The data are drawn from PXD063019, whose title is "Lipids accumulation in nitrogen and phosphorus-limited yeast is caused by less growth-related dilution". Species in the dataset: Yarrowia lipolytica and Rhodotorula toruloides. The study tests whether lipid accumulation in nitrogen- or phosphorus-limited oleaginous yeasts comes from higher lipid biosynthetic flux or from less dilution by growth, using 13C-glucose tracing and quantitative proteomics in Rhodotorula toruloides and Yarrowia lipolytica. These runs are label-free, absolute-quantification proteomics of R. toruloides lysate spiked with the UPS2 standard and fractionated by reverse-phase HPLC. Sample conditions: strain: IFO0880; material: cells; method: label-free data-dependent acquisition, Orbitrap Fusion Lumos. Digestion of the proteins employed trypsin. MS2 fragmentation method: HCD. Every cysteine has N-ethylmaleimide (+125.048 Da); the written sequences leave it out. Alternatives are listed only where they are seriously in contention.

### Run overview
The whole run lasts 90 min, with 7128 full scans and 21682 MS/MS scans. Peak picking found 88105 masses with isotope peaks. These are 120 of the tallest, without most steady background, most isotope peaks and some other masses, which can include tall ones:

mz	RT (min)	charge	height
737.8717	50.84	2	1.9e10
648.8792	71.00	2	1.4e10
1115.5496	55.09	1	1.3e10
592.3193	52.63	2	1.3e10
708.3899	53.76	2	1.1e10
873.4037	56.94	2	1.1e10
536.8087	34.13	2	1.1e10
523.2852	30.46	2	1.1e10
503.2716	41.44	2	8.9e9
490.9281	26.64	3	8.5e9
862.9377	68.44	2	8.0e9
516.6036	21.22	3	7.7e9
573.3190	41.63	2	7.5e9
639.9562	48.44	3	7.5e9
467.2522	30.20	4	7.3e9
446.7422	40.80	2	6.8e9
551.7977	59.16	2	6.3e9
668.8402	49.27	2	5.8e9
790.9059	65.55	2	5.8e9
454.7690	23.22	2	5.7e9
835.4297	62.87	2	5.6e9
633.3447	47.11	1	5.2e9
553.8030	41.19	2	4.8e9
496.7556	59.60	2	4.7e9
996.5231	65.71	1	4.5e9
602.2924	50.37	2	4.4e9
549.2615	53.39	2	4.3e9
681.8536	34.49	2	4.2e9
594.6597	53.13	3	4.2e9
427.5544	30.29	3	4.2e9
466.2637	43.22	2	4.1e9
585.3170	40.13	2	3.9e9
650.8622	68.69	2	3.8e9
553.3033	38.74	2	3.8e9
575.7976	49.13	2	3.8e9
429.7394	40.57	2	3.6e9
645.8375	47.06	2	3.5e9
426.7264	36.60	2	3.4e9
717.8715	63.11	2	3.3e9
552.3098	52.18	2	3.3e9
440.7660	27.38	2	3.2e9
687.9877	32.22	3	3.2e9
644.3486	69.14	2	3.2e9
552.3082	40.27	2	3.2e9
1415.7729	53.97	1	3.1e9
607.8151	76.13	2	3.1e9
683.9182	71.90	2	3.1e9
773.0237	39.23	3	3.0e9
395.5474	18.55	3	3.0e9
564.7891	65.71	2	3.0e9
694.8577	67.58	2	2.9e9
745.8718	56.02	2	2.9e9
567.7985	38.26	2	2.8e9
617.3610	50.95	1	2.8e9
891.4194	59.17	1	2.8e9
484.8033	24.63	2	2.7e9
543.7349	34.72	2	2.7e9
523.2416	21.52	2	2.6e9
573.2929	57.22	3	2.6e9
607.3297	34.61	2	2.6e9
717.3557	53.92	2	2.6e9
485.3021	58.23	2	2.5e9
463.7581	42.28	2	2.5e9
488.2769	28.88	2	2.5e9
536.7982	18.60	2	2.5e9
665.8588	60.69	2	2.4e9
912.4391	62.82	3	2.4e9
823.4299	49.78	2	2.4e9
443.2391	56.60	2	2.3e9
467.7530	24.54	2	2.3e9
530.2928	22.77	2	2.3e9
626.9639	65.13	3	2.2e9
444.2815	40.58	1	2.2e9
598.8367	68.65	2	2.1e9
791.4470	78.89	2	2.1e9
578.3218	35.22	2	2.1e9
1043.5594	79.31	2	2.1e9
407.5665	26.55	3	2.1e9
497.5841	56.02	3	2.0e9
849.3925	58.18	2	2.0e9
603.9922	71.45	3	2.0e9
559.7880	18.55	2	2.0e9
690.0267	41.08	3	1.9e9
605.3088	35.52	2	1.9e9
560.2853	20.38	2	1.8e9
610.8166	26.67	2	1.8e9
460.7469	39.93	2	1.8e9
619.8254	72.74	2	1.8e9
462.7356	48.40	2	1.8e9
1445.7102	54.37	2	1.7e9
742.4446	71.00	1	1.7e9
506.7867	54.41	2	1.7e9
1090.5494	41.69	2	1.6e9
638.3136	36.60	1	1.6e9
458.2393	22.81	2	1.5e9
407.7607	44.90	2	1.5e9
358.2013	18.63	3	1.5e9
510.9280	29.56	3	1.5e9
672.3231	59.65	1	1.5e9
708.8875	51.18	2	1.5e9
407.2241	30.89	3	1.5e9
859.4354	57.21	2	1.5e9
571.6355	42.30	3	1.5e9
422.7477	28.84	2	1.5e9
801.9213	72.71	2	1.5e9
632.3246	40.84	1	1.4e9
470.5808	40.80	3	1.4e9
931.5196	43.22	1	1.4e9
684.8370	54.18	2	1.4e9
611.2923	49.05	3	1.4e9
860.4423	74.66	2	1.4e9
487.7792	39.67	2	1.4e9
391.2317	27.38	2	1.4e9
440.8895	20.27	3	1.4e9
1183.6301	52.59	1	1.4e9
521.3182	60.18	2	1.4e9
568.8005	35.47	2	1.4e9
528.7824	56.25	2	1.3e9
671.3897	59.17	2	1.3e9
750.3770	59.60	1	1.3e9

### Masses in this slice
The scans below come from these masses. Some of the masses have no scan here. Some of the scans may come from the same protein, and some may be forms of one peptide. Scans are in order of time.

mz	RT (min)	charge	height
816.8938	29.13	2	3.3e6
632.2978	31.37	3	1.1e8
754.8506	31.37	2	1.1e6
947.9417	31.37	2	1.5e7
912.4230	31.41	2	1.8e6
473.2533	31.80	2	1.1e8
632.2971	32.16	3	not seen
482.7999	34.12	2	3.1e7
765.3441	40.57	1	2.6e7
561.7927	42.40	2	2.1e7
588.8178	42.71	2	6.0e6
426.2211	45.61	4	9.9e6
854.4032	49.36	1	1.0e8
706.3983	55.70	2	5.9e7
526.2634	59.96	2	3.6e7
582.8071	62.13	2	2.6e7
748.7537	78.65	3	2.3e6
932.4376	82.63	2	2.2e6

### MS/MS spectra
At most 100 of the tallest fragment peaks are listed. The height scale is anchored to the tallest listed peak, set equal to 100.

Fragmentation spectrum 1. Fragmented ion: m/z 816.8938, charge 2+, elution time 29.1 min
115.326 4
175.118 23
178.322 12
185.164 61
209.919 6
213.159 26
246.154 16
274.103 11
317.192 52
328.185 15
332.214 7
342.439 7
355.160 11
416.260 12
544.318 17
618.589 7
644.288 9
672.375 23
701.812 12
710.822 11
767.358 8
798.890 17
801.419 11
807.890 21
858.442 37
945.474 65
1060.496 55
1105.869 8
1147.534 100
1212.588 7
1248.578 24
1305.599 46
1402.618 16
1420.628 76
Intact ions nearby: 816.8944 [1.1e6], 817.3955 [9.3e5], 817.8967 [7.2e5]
Top hit: VLDGTSDSGEQQVAAR, 99%
Ions assigned:
175.118: y1+
185.164: a2+
213.159: b2+
246.154: y2+
274.103: internal DGT
317.192: y3+
328.185: b3+
416.260: y4+
544.318: y5+
672.375: y6+
701.812: y14-H2O++
710.822: y14++
767.358: y15++
801.419: y7+
807.890: precursor-H2O++
858.442: y8+
945.474: y9+
1060.496: y10+
1147.534: y11+
1248.578: y12+
1305.599: y13+
1402.618: y14-H2O+
1420.628: y14+

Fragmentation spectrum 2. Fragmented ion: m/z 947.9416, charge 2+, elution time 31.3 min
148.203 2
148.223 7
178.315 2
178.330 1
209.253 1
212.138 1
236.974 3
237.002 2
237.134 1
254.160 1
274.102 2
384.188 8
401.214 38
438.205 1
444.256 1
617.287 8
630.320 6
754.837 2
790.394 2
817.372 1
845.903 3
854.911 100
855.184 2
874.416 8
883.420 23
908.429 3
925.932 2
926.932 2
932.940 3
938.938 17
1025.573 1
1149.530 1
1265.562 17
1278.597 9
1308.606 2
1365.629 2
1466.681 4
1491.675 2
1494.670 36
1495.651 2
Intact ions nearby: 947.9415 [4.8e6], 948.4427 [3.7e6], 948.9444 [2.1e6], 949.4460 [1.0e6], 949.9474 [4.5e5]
Top hit: ADSLSRPSTYAESEPRE, 99%
Ions assigned:
254.160: internal RP
274.102: b3+
384.188: y3-NH3+
401.214: y3+
444.256: internal SLSR
617.287: y5+
630.320: b6+
817.372: y7+
845.903: y15-H2O++
854.911: y15++
874.416: b16++
938.938: precursor-H2O++
1265.562: y11+
1278.597: b12+
1365.629: b13+
1466.681: a14+
1491.675: y13-NH3+
1494.670: b14+

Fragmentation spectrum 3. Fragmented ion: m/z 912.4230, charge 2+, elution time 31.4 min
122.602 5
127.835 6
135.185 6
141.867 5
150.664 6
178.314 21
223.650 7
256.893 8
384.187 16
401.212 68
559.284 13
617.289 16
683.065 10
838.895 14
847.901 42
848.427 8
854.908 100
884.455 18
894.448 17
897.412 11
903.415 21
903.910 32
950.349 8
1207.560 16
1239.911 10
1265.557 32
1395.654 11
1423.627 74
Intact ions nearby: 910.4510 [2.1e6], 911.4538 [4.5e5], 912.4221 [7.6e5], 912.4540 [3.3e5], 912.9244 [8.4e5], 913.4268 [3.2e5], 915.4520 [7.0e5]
Against scan 2, the neutral mass is about 71.04 Da lighter. The peaks in common include scan 2's y3+, y5+, y11+ and y15++. Moved by the same mass, divided by the ion's charge: that scan's b6+ to 559.284 (b5+ here), b12+ to 1207.560 (b11+ here), b14+ to 1423.627 (b13+ here), b16++ to 838.895 (b15++ here).
Top hit: DSLSRPSTYAESEPRE, 90%
Ions assigned:
384.187: y3-NH3+
401.212: y3+
559.284: b5+
617.289: y5+
838.895: b15++
854.908: y15++
903.415: precursor-H2O++
903.910: precursor-NH3++
1207.560: b11+
1265.557: y11+
1423.627: b13+

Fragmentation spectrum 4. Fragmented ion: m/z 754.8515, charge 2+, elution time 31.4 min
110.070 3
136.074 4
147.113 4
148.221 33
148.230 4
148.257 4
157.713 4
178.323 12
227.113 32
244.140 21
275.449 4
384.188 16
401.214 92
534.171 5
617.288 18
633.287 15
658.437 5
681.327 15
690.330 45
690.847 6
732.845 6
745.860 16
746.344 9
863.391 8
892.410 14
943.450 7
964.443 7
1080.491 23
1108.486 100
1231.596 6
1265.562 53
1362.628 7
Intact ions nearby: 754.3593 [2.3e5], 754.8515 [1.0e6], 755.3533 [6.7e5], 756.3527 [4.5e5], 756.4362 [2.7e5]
Against scan 3, the neutral mass is about 315.14 Da lighter. Recurring here: that scan's y3+, y5+ and y11+. Moved by the same mass, divided by the ion's charge: that scan's b5+ to 244.140 (b2+ here), b11+ to 892.410 (b8+ here), b13+ to 1108.486 (b10+ here), b15++ to 681.327 (b12++ here).
Top hit: SRPSTYAESEPRE, 90%
Ions assigned:
136.074: immonium Y
227.113: b2-NH3+
244.140: b2+
384.188: y3-NH3+
401.214: y3+
617.288: y5+
633.287: y11++
681.327: b12++
892.410: b8+
1080.491: a10+
1108.486: b10+
1265.562: y11+

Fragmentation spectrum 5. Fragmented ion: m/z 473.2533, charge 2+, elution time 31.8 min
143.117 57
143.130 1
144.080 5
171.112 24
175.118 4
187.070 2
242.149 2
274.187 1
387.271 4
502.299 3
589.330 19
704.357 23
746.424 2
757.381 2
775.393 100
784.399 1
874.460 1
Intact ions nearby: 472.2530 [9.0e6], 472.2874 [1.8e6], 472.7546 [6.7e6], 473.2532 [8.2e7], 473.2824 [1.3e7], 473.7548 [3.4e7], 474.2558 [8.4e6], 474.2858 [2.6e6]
Top hit: AVADSDLVR, 65% / AVADSDIVR, 35%
Mass alone cannot separate the I and L versions.
Ions assigned (top candidate):
143.117: a2+
171.112: b2+
175.118: y1+
187.070: internal AD
242.149: b3+
274.187: y2+
387.271: y3+
502.299: y4+
589.330: y5+
704.357: y6+
757.381: y7-H2O+
775.393: y7+
874.460: y8+

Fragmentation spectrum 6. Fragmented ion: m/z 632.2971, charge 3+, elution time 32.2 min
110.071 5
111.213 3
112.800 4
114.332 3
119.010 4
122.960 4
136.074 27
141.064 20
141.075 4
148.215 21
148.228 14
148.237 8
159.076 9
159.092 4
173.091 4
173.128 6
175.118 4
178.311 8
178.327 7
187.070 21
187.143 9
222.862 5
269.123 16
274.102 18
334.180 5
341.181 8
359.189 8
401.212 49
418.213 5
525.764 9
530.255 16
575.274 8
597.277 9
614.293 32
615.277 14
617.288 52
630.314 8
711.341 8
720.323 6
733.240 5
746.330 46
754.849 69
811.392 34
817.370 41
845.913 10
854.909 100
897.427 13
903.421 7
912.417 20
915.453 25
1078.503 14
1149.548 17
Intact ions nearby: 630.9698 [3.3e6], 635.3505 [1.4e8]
Same neutral mass as scan 2, in a different charge state. Shared peaks include scan 2's b3+, b6+, y3+, y5+, y7+ and y15++.
Top hit: ADSLSRPSTYAESEPRE, 99%
Ions assigned:
136.074: immonium Y
159.076: a2+
187.070: b2+
274.102: b3+
401.212: y3+
530.255: y4+
575.274: b11++
617.288: y5+
630.314: b6+
711.341: y12++
746.330: y6+
754.849: y13++
811.392: y14++
817.370: y7+
845.913: y15-H2O++
854.909: y15++
897.427: b9-H2O+
903.421: y16-H2O++
912.417: y16++
915.453: b9+
1078.503: b10+
1149.548: b11+

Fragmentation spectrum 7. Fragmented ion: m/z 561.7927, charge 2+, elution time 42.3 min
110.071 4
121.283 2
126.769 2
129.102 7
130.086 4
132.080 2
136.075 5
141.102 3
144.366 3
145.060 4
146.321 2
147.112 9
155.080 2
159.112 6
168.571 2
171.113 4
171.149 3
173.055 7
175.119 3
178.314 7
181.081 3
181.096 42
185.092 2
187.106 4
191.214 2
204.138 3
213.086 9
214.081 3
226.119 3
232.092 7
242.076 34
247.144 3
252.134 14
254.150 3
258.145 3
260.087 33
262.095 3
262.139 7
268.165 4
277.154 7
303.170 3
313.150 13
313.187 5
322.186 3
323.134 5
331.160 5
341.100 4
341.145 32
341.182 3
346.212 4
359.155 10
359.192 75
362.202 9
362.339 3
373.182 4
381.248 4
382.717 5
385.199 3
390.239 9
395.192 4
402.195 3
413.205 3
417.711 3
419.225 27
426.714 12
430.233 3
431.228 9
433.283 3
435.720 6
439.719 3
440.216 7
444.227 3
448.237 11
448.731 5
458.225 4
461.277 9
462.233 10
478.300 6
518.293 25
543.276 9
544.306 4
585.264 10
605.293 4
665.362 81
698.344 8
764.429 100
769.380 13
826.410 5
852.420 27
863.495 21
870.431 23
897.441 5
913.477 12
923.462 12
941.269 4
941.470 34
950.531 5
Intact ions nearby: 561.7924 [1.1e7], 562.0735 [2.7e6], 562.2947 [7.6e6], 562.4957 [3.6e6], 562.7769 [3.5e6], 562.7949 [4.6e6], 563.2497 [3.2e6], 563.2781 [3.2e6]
Top hit: DGSVVFVGSQK, 99%
Ions assigned:
129.102: y1-H2O+
130.086: y1-NH3+
145.060: a2+
147.112: y1+
159.112: internal SV-CO
173.055: b2+
187.106: internal SV
232.092: a3+
242.076: b3-H2O+
247.144: internal VF
258.145: y2-NH3+
260.087: b3+
331.160: a4+
341.145: b4-H2O+
346.212: internal VVF
359.155: b4+
362.202: y3+
382.717: y7++
402.195: y4-NH3+
419.225: y4+
440.216: b5-H2O+
458.225: b5+
518.293: y5+
605.293: b6+
665.362: y6+
764.429: y7+
863.495: y8+
950.531: y9+

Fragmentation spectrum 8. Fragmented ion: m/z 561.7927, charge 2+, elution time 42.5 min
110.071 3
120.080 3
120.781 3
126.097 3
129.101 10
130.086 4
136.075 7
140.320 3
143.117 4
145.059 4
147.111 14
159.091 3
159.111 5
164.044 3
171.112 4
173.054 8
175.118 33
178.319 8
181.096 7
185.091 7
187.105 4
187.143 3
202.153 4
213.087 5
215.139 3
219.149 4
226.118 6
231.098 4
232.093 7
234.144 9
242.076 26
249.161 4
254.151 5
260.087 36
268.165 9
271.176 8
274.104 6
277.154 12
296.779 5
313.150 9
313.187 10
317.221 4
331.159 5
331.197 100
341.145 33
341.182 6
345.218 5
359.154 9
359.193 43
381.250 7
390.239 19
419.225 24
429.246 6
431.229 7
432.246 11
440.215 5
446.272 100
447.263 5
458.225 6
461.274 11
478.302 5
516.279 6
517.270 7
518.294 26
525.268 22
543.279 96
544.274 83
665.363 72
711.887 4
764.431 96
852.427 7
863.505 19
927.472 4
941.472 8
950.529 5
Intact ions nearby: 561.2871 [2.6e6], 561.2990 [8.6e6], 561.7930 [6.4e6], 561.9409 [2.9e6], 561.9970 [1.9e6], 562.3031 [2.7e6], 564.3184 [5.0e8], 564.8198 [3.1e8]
The same precursor as scan 7 and at about the same time. Recurring here: that scan's b5+, y1+, y4+, y5+, y6+, y7+, y8+ and y9+.
Top hit: DGSVVFVGSQK, 99%
Ions assigned:
120.080: immonium F
129.101: y1-H2O+
130.086: y1-NH3+
145.059: a2+
147.111: y1+
173.054: b2+
232.093: a3+
242.076: b3-H2O+
260.087: b3+
331.159: a4+
341.145: b4-H2O+
359.154: b4+
419.225: y4+
432.246: y8++
440.215: b5-H2O+
458.225: b5+
518.294: y5+
665.363: y6+
764.431: y7+
863.505: y8+
950.529: y9+

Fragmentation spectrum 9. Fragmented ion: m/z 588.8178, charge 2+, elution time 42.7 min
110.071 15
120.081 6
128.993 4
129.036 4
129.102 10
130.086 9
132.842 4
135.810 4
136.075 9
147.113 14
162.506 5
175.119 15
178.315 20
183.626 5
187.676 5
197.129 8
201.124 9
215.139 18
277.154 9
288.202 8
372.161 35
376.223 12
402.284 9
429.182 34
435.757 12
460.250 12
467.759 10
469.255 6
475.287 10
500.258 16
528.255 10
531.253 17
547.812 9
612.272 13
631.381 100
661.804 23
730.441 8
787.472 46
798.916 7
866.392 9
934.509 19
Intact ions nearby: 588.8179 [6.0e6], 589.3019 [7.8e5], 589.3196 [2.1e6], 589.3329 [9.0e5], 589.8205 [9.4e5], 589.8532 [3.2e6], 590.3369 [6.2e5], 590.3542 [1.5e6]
Top hit: ELM[Oxidation]GVGVVSAAK, 99%
Ions assigned:
129.102: y1-H2O+
130.086: y1-NH3+
147.113: y1+
201.124: y2-NH3+
215.139: a2+
372.161: b3-H2O+
376.223: y4+
429.182: b4-H2O+
435.757: y10-CH4SO++
467.759: y10++
475.287: y5+
528.255: b5-H2O+
631.381: y7+
730.441: y8+
787.472: y9+
934.509: y10+

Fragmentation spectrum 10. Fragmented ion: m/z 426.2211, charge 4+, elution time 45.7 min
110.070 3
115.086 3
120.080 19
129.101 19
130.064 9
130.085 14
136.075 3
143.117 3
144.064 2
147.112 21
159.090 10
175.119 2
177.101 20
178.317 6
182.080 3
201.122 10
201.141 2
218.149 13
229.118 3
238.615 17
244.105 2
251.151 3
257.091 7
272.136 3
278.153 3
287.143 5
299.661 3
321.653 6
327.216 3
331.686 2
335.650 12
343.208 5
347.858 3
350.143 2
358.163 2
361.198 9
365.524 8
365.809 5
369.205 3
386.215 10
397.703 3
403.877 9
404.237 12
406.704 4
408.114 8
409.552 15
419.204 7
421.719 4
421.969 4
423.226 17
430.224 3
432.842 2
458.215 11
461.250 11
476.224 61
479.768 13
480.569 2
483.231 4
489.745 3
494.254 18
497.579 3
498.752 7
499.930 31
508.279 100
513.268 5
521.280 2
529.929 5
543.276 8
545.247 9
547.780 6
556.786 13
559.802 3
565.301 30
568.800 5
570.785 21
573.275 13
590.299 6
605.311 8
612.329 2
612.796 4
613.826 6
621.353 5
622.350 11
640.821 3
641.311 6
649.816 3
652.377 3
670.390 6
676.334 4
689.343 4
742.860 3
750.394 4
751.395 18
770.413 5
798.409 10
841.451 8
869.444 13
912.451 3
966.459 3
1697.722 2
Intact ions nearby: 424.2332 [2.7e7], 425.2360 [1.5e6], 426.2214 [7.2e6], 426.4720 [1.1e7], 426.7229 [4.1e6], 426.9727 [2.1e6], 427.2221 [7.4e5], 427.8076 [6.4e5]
Top hit: GFRDPNGIRPMGWAK, 99%
Ions assigned:
120.080: immonium F
129.101: y1-H2O+
130.085: y1-NH3+
147.112: y1+
159.090: immonium W
177.101: a2+
201.122: y2-NH3+
218.149: y2+
238.615: b4++
244.105: internal GW
272.136: internal RD
287.143: b5++
327.216: internal GIR
335.650: b6-NH3++
361.198: b3+
386.215: y3-H2O+
409.552: y11+++
419.204: internal FRD
421.719: precursor-H2O++++
421.969: precursor-NH3++++
423.226: y7++
458.215: b4-H2O+
461.250: y4+
476.224: b4+
479.768: y8++
483.231: internal RDPN
498.752: b9-NH3++
499.930: y13+++
508.279: y9++
556.786: y10-NH3++
565.301: y10++
573.275: b5+
605.311: y11-NH3++
612.796: b11-NH3++
613.826: y11++
640.821: b12-H2O++
641.311: b12-NH3++
649.816: b12++
689.343: y6+
742.860: b13++

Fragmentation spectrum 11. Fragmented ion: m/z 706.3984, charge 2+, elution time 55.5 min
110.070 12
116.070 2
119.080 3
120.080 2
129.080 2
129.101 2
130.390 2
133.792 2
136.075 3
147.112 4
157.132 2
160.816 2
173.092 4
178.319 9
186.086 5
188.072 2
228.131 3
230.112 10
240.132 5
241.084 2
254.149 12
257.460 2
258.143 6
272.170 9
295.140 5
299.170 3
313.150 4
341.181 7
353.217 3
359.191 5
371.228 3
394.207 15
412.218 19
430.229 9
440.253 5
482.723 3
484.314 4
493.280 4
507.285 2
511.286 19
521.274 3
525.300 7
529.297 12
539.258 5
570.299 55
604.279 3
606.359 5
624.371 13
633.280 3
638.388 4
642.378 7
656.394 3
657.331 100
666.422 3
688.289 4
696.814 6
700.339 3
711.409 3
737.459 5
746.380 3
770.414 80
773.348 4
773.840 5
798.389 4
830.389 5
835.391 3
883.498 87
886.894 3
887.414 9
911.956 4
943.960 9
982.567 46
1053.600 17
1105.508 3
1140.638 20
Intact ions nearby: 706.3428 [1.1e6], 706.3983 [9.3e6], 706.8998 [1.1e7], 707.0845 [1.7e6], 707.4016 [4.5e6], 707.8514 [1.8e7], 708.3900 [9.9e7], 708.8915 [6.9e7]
Top hit: ATVSAVLLSPSNPR, 99%
Ions assigned:
173.092: b2+
240.132: internal VSA-H2O
254.149: b3-H2O+
258.143: internal VSA
272.170: y2+
341.181: b4-H2O+
359.191: b4+
371.228: internal SAVL
412.218: b5-H2O+
430.229: b5+
511.286: b6-H2O+
529.297: b6+
570.299: y5+
624.371: b7-H2O+
642.378: b7+
657.331: y6+
737.459: b8-H2O+
770.414: y7+
883.498: y8+
982.567: y9+
1053.600: y10+

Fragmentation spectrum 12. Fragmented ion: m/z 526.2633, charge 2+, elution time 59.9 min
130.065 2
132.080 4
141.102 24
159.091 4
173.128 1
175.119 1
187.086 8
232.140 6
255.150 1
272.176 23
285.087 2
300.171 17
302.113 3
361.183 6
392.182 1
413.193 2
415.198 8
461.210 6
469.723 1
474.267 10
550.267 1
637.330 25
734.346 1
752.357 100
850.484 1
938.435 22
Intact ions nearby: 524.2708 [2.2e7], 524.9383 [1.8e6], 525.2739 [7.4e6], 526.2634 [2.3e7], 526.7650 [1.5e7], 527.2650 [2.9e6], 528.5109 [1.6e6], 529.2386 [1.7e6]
Top hit: LWDYLEGR, 99%
Ions assigned:
159.091: immonium W
175.119: y1+
232.140: y2+
272.176: a2+
300.171: b2+
302.113: internal WD
361.183: y3+
392.182: internal DYL
415.198: b3+
461.210: y7-NH3++
469.723: y7++
474.267: y4+
637.330: y5+
734.346: y6-H2O+
752.357: y6+
938.435: y7+

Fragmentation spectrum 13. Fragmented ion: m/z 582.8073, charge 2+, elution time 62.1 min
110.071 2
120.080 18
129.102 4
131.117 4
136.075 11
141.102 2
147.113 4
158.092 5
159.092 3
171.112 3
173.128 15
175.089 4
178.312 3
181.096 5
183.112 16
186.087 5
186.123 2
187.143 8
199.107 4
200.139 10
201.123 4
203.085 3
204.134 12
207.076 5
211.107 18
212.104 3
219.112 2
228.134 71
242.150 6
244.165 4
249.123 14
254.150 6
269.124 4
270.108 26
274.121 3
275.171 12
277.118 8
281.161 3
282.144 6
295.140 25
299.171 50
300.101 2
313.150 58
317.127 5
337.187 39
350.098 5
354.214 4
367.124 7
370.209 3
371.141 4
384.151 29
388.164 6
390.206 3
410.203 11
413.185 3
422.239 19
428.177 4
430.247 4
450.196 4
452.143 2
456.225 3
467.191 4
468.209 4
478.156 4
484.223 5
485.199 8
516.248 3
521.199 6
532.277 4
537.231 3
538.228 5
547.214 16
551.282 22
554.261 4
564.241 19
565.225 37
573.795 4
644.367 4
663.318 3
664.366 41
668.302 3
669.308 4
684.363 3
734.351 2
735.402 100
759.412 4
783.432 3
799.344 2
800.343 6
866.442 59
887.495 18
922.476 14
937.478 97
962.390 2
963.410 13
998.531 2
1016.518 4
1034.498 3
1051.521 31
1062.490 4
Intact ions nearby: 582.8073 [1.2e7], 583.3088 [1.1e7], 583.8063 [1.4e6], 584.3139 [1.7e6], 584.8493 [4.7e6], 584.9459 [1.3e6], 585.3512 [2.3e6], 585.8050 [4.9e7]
Top hit: LNAMALEFAGK, 99%
Ions assigned:
120.080: immonium F
129.102: y1-H2O+
147.113: y1+
158.092: internal NA-CO
175.089: internal AM-CO
186.087: internal NA
186.123: y2-H2O+
200.139: a2+
203.085: internal AM
204.134: y2+
211.107: b2-NH3+
219.112: internal FA
228.134: b2+
249.123: internal EF-CO
274.121: internal AMA
275.171: y3+
277.118: internal EF
281.161: b3-H2O+
282.144: b3-NH3+
299.171: b3+
317.127: internal NAM
388.164: internal NAMA
413.185: b4-NH3+
422.239: y4+
484.223: b5-NH3+
551.282: y5+
573.795: precursor-H2O++
664.366: y6+
735.402: y7+
866.442: y8+
937.478: y9+
1034.498: y10-NH3+
1051.521: y10+

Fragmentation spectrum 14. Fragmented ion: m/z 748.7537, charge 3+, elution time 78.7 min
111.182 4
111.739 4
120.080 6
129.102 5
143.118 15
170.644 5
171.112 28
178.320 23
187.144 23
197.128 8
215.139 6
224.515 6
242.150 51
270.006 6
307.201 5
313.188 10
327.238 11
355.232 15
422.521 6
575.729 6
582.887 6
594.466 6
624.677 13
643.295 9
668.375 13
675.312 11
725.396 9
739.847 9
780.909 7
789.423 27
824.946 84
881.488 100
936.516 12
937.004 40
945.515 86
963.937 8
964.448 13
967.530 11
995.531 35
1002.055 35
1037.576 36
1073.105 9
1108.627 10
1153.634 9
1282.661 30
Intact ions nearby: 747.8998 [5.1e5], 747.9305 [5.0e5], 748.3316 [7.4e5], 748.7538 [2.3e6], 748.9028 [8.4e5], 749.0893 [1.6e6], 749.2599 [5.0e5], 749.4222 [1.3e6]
Top hit: VAALQLAQNLNIPYREGFVK, 99%
Ions assigned:
120.080: immonium F
129.102: y1-H2O+
143.118: a2+
171.112: b2+
197.128: y3++
242.150: b3+
313.188: internal ALQ
327.238: a4+
355.232: b4+
668.375: y11++
725.396: y12++
780.909: y13-NH3++
789.423: y13++
824.946: y14++
881.488: y15++
936.516: y16-H2O++
937.004: y16-NH3++
945.515: y16++
995.531: y8+
1002.055: y17++
1037.576: y18++
1073.105: y19++
1108.627: y9+

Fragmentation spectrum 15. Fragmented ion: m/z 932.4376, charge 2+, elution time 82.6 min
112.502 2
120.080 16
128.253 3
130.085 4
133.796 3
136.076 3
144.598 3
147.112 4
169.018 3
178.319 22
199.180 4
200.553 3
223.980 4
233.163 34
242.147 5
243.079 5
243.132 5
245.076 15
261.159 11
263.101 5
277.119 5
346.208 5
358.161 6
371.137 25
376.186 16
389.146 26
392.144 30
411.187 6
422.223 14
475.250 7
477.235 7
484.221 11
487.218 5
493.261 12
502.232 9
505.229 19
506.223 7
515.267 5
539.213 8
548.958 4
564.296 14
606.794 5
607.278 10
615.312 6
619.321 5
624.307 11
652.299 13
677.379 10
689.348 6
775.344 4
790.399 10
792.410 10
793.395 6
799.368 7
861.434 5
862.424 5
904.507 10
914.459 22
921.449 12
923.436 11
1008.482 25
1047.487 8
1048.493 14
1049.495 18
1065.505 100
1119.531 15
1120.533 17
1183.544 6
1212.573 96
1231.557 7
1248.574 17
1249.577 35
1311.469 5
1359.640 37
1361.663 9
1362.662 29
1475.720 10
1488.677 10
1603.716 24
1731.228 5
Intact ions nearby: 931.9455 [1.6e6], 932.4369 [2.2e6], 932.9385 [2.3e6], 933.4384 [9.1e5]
Top hit: LFDEFFGSEDLAASSTK, 99%
Ions assigned:
120.080: immonium F
130.085: y1-NH3+
147.112: y1+
233.163: a2+
245.076: internal DE
261.159: b2+
263.101: internal FD
277.119: internal EF
358.161: internal EDL
376.186: b3+
392.144: internal FDE
422.223: y4+
475.250: y5-H2O+
477.235: a4+
487.218: b4-H2O+
493.261: y5+
505.229: b4+
539.213: internal FDEF
564.296: y6+
606.794: y12++
652.299: b5+
677.379: y7+
792.410: y8+
799.368: b6+
921.449: y9+
923.436: precursor-H2O++
1008.482: y10+
1047.487: y11-H2O+
1065.505: y11+
1212.573: y12+
1359.640: y13+
1488.677: y14+
1603.716: y15+

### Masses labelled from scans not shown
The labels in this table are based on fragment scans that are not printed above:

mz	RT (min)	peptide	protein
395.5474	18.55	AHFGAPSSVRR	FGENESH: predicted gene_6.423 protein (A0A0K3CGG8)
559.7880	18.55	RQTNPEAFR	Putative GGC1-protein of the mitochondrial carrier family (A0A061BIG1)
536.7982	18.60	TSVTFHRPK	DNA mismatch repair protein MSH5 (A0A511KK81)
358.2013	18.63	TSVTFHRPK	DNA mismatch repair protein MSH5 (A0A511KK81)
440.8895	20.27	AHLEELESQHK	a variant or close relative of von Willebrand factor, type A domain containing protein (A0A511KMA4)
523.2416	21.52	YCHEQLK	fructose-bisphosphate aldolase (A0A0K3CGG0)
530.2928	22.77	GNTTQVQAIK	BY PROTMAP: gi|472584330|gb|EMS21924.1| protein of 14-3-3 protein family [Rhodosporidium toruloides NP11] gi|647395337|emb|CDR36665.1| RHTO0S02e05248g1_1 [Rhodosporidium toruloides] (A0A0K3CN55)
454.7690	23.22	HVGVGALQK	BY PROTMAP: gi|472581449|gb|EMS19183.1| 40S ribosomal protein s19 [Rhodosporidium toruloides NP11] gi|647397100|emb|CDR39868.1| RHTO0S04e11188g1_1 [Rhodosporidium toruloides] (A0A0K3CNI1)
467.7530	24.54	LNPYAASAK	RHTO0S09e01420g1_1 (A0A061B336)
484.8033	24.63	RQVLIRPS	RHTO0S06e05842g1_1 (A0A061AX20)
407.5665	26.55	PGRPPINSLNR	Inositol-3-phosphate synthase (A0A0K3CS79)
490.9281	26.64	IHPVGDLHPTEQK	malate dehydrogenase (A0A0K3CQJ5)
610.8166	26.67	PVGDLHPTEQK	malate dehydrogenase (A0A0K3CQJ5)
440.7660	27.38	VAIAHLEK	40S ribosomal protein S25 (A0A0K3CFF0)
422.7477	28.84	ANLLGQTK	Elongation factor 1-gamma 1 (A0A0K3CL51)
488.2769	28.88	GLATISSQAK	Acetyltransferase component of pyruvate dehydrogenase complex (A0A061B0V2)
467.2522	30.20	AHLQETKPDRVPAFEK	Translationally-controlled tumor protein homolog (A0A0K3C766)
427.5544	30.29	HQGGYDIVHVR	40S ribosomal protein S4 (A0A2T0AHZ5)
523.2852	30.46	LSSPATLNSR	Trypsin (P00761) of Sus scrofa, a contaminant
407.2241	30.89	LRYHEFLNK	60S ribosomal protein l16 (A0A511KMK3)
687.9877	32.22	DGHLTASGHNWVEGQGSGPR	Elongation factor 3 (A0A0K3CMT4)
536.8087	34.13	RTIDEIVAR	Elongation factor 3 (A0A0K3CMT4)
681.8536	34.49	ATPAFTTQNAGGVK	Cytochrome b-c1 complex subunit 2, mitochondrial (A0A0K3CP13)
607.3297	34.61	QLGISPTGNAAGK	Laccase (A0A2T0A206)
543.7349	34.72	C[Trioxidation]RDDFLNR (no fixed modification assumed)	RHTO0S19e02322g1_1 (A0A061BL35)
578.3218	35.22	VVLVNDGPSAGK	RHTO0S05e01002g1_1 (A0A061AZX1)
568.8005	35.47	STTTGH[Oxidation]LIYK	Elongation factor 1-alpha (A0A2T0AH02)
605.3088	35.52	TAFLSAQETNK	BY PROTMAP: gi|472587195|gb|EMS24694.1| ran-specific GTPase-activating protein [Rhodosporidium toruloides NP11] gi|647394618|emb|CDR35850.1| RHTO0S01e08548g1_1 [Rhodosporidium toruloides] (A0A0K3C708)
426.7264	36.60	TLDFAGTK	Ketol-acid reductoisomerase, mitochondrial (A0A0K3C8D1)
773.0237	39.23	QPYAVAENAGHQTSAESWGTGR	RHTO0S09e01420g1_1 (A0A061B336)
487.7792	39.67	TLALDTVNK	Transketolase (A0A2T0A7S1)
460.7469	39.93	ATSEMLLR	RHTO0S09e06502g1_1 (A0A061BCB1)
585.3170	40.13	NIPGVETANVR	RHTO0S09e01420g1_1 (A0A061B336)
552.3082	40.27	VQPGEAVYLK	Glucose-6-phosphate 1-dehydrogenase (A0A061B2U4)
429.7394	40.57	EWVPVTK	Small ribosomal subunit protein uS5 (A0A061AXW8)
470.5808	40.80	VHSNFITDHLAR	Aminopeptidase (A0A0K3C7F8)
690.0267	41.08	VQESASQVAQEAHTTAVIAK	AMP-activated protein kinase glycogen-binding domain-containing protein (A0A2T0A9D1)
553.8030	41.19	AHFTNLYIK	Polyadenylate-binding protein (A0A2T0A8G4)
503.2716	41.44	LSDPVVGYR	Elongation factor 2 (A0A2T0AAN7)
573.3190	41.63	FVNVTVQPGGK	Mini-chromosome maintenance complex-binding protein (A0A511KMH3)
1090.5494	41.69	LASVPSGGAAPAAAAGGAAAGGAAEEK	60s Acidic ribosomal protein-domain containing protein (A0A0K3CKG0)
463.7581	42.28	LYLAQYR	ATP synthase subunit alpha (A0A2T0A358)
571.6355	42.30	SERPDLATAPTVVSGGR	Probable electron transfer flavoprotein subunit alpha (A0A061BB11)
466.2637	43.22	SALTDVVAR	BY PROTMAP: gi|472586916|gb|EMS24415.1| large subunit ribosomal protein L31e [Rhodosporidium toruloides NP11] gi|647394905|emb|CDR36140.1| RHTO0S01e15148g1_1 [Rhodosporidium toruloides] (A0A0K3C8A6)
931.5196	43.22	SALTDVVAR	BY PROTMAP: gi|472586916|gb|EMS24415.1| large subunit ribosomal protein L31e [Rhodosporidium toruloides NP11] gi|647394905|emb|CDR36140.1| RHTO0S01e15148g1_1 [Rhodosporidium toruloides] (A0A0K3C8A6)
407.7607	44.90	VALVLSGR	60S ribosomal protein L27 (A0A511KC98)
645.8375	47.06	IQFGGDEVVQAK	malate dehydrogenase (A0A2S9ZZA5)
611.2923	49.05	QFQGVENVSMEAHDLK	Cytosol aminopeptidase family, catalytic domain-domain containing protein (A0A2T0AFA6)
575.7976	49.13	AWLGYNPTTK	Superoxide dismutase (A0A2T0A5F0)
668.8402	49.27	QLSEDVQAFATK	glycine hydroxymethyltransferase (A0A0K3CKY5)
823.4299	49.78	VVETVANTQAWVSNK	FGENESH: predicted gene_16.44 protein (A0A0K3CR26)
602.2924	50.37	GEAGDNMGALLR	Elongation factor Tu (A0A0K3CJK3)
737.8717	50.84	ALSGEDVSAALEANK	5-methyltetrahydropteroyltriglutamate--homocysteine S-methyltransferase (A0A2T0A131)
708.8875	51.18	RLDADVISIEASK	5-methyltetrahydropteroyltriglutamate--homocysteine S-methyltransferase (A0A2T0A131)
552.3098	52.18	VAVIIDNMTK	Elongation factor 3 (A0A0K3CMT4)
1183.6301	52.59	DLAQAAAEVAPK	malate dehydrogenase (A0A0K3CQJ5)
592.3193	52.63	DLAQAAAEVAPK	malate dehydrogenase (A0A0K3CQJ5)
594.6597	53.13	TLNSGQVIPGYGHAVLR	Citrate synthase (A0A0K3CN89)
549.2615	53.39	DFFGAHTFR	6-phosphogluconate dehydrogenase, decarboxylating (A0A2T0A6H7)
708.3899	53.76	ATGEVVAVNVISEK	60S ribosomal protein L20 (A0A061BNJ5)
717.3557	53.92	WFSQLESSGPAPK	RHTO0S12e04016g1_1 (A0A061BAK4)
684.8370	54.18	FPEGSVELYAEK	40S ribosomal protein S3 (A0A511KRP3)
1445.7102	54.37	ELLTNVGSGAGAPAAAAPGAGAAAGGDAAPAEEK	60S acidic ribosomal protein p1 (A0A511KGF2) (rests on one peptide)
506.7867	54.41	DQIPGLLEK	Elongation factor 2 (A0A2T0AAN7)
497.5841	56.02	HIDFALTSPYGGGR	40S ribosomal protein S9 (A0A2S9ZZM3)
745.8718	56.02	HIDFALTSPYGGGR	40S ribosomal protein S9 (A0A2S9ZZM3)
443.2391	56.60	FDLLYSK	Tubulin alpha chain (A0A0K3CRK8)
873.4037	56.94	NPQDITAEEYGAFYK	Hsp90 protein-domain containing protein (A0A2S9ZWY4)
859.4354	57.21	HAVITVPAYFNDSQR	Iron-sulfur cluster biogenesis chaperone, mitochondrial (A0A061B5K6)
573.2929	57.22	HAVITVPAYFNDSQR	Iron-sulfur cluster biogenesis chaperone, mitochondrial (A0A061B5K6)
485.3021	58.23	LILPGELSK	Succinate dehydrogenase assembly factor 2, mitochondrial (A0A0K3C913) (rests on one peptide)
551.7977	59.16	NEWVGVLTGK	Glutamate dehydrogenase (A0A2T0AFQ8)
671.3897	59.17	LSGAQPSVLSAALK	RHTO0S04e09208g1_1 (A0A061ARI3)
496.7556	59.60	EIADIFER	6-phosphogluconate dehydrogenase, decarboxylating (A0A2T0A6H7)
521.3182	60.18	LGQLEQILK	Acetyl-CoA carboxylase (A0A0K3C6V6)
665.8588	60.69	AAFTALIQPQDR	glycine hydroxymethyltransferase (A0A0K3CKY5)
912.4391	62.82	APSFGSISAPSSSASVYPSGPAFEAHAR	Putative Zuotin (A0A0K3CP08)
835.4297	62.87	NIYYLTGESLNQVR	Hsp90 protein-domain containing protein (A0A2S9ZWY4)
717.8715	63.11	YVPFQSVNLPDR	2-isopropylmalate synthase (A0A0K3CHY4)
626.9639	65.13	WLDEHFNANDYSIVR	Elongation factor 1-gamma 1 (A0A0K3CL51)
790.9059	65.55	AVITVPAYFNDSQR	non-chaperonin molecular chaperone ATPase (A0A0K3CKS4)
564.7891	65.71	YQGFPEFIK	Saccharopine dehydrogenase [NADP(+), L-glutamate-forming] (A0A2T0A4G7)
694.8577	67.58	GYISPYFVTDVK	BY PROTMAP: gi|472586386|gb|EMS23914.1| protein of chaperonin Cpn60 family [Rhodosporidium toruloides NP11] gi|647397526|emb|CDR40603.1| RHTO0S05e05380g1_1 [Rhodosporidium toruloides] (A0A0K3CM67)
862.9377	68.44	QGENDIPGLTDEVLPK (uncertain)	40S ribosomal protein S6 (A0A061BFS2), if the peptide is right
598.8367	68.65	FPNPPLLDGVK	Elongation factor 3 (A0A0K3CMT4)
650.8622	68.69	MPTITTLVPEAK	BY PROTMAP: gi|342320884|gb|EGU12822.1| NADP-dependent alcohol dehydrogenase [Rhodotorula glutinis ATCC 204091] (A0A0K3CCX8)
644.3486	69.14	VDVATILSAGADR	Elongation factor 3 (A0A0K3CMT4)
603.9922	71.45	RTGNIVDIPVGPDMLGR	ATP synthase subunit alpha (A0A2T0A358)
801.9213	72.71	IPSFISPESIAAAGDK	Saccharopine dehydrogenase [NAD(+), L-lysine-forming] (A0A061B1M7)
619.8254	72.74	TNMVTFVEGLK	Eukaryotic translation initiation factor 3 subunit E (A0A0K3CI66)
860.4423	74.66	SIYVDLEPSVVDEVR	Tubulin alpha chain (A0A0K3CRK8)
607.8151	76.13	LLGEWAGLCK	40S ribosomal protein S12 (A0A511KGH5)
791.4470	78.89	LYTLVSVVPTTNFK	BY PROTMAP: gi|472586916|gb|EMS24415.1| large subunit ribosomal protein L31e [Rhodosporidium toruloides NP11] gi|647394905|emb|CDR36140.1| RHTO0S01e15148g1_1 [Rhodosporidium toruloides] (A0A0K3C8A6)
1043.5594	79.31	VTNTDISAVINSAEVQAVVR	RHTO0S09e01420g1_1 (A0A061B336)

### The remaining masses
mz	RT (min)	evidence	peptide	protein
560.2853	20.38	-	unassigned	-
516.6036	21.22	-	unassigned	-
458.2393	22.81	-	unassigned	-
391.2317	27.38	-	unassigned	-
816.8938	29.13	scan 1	VLDGTSDSGEQQVAAR	WD40-repeat-containing domain protein (A0A2T0ABP8)
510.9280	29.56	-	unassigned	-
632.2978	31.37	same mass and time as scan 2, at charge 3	ADSLSRPSTYAESEPRE	Carbonic anhydrase (A0A0K3C9H9)
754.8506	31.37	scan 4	SRPSTYAESEPRE	Carbonic anhydrase (A0A0K3C9H9)
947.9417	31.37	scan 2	ADSLSRPSTYAESEPRE	Carbonic anhydrase (A0A0K3C9H9)
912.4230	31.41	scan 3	DSLSRPSTYAESEPRE	Carbonic anhydrase (A0A0K3C9H9)
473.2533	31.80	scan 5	AVADSDLVR (I or L uncertain)	Carbonic anhydrase (A0A0K3C9H9)
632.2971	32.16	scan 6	ADSLSRPSTYAESEPRE	Carbonic anhydrase (A0A0K3C9H9)
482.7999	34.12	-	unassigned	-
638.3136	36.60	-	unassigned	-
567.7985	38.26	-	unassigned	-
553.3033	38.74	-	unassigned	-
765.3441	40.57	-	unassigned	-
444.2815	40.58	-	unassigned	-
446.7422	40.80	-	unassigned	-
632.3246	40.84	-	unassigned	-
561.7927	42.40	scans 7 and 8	DGSVVFVGSQK	WD40-repeat-containing domain protein (A0A2T0ABP8)
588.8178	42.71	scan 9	ELM[Oxidation]GVGVVSAAK	WD40-repeat-containing domain protein (A0A2T0ABP8)
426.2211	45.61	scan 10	GFRDPNGIRPMGWAK	Amidophosphoribosyltransferase (A0A061AZL1)
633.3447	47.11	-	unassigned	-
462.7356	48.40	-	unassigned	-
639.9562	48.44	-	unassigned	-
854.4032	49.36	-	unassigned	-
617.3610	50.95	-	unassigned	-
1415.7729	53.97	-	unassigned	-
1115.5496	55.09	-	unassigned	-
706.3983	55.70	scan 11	ATVSAVLLSPSNPR	WD40-repeat-containing domain protein (A0A2T0ABP8)
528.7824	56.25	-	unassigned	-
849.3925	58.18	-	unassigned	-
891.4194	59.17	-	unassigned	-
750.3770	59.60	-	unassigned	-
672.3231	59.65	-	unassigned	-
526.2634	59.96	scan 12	LWDYLEGR	WD40-repeat-containing domain protein (A0A2T0ABP8)
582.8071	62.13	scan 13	LNAMALEFAGK	Amidophosphoribosyltransferase (A0A061AZL1)
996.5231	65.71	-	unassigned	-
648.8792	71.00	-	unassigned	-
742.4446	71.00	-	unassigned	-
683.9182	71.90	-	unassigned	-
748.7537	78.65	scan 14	VAALQLAQNLNIPYREGFVK	Amidophosphoribosyltransferase (A0A061AZL1)
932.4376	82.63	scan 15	LFDEFFGSEDLAASSTK	WD40-repeat-containing domain protein (A0A2T0ABP8)

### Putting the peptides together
- Scans 1, 7, 8, 9, 11, 12 and 15: 6 peptides of WD40-repeat-containing domain protein (AAT19DRAFT_14438, A0A2T0ABP8). These scans cover residues 129-142, 155-162, 416-431, 434-444, 824-840 and 881-892 of its 949 residues.
- Scans 2, 3, 4, 5 and 6: 4 peptides of Carbonic anhydrase (FGENESH: predicted gene_2.588, A0A0K3C9H9). These scans cover residues 182-190 and 227-243 of its 243 residues.
- Scans 10, 13 and 14: 3 peptides of Amidophosphoribosyltransferase (RHTO0S_07e06106g, A0A061AZL1). These scans cover residues 183-197, 313-332 and 356-366 of its 566 residues.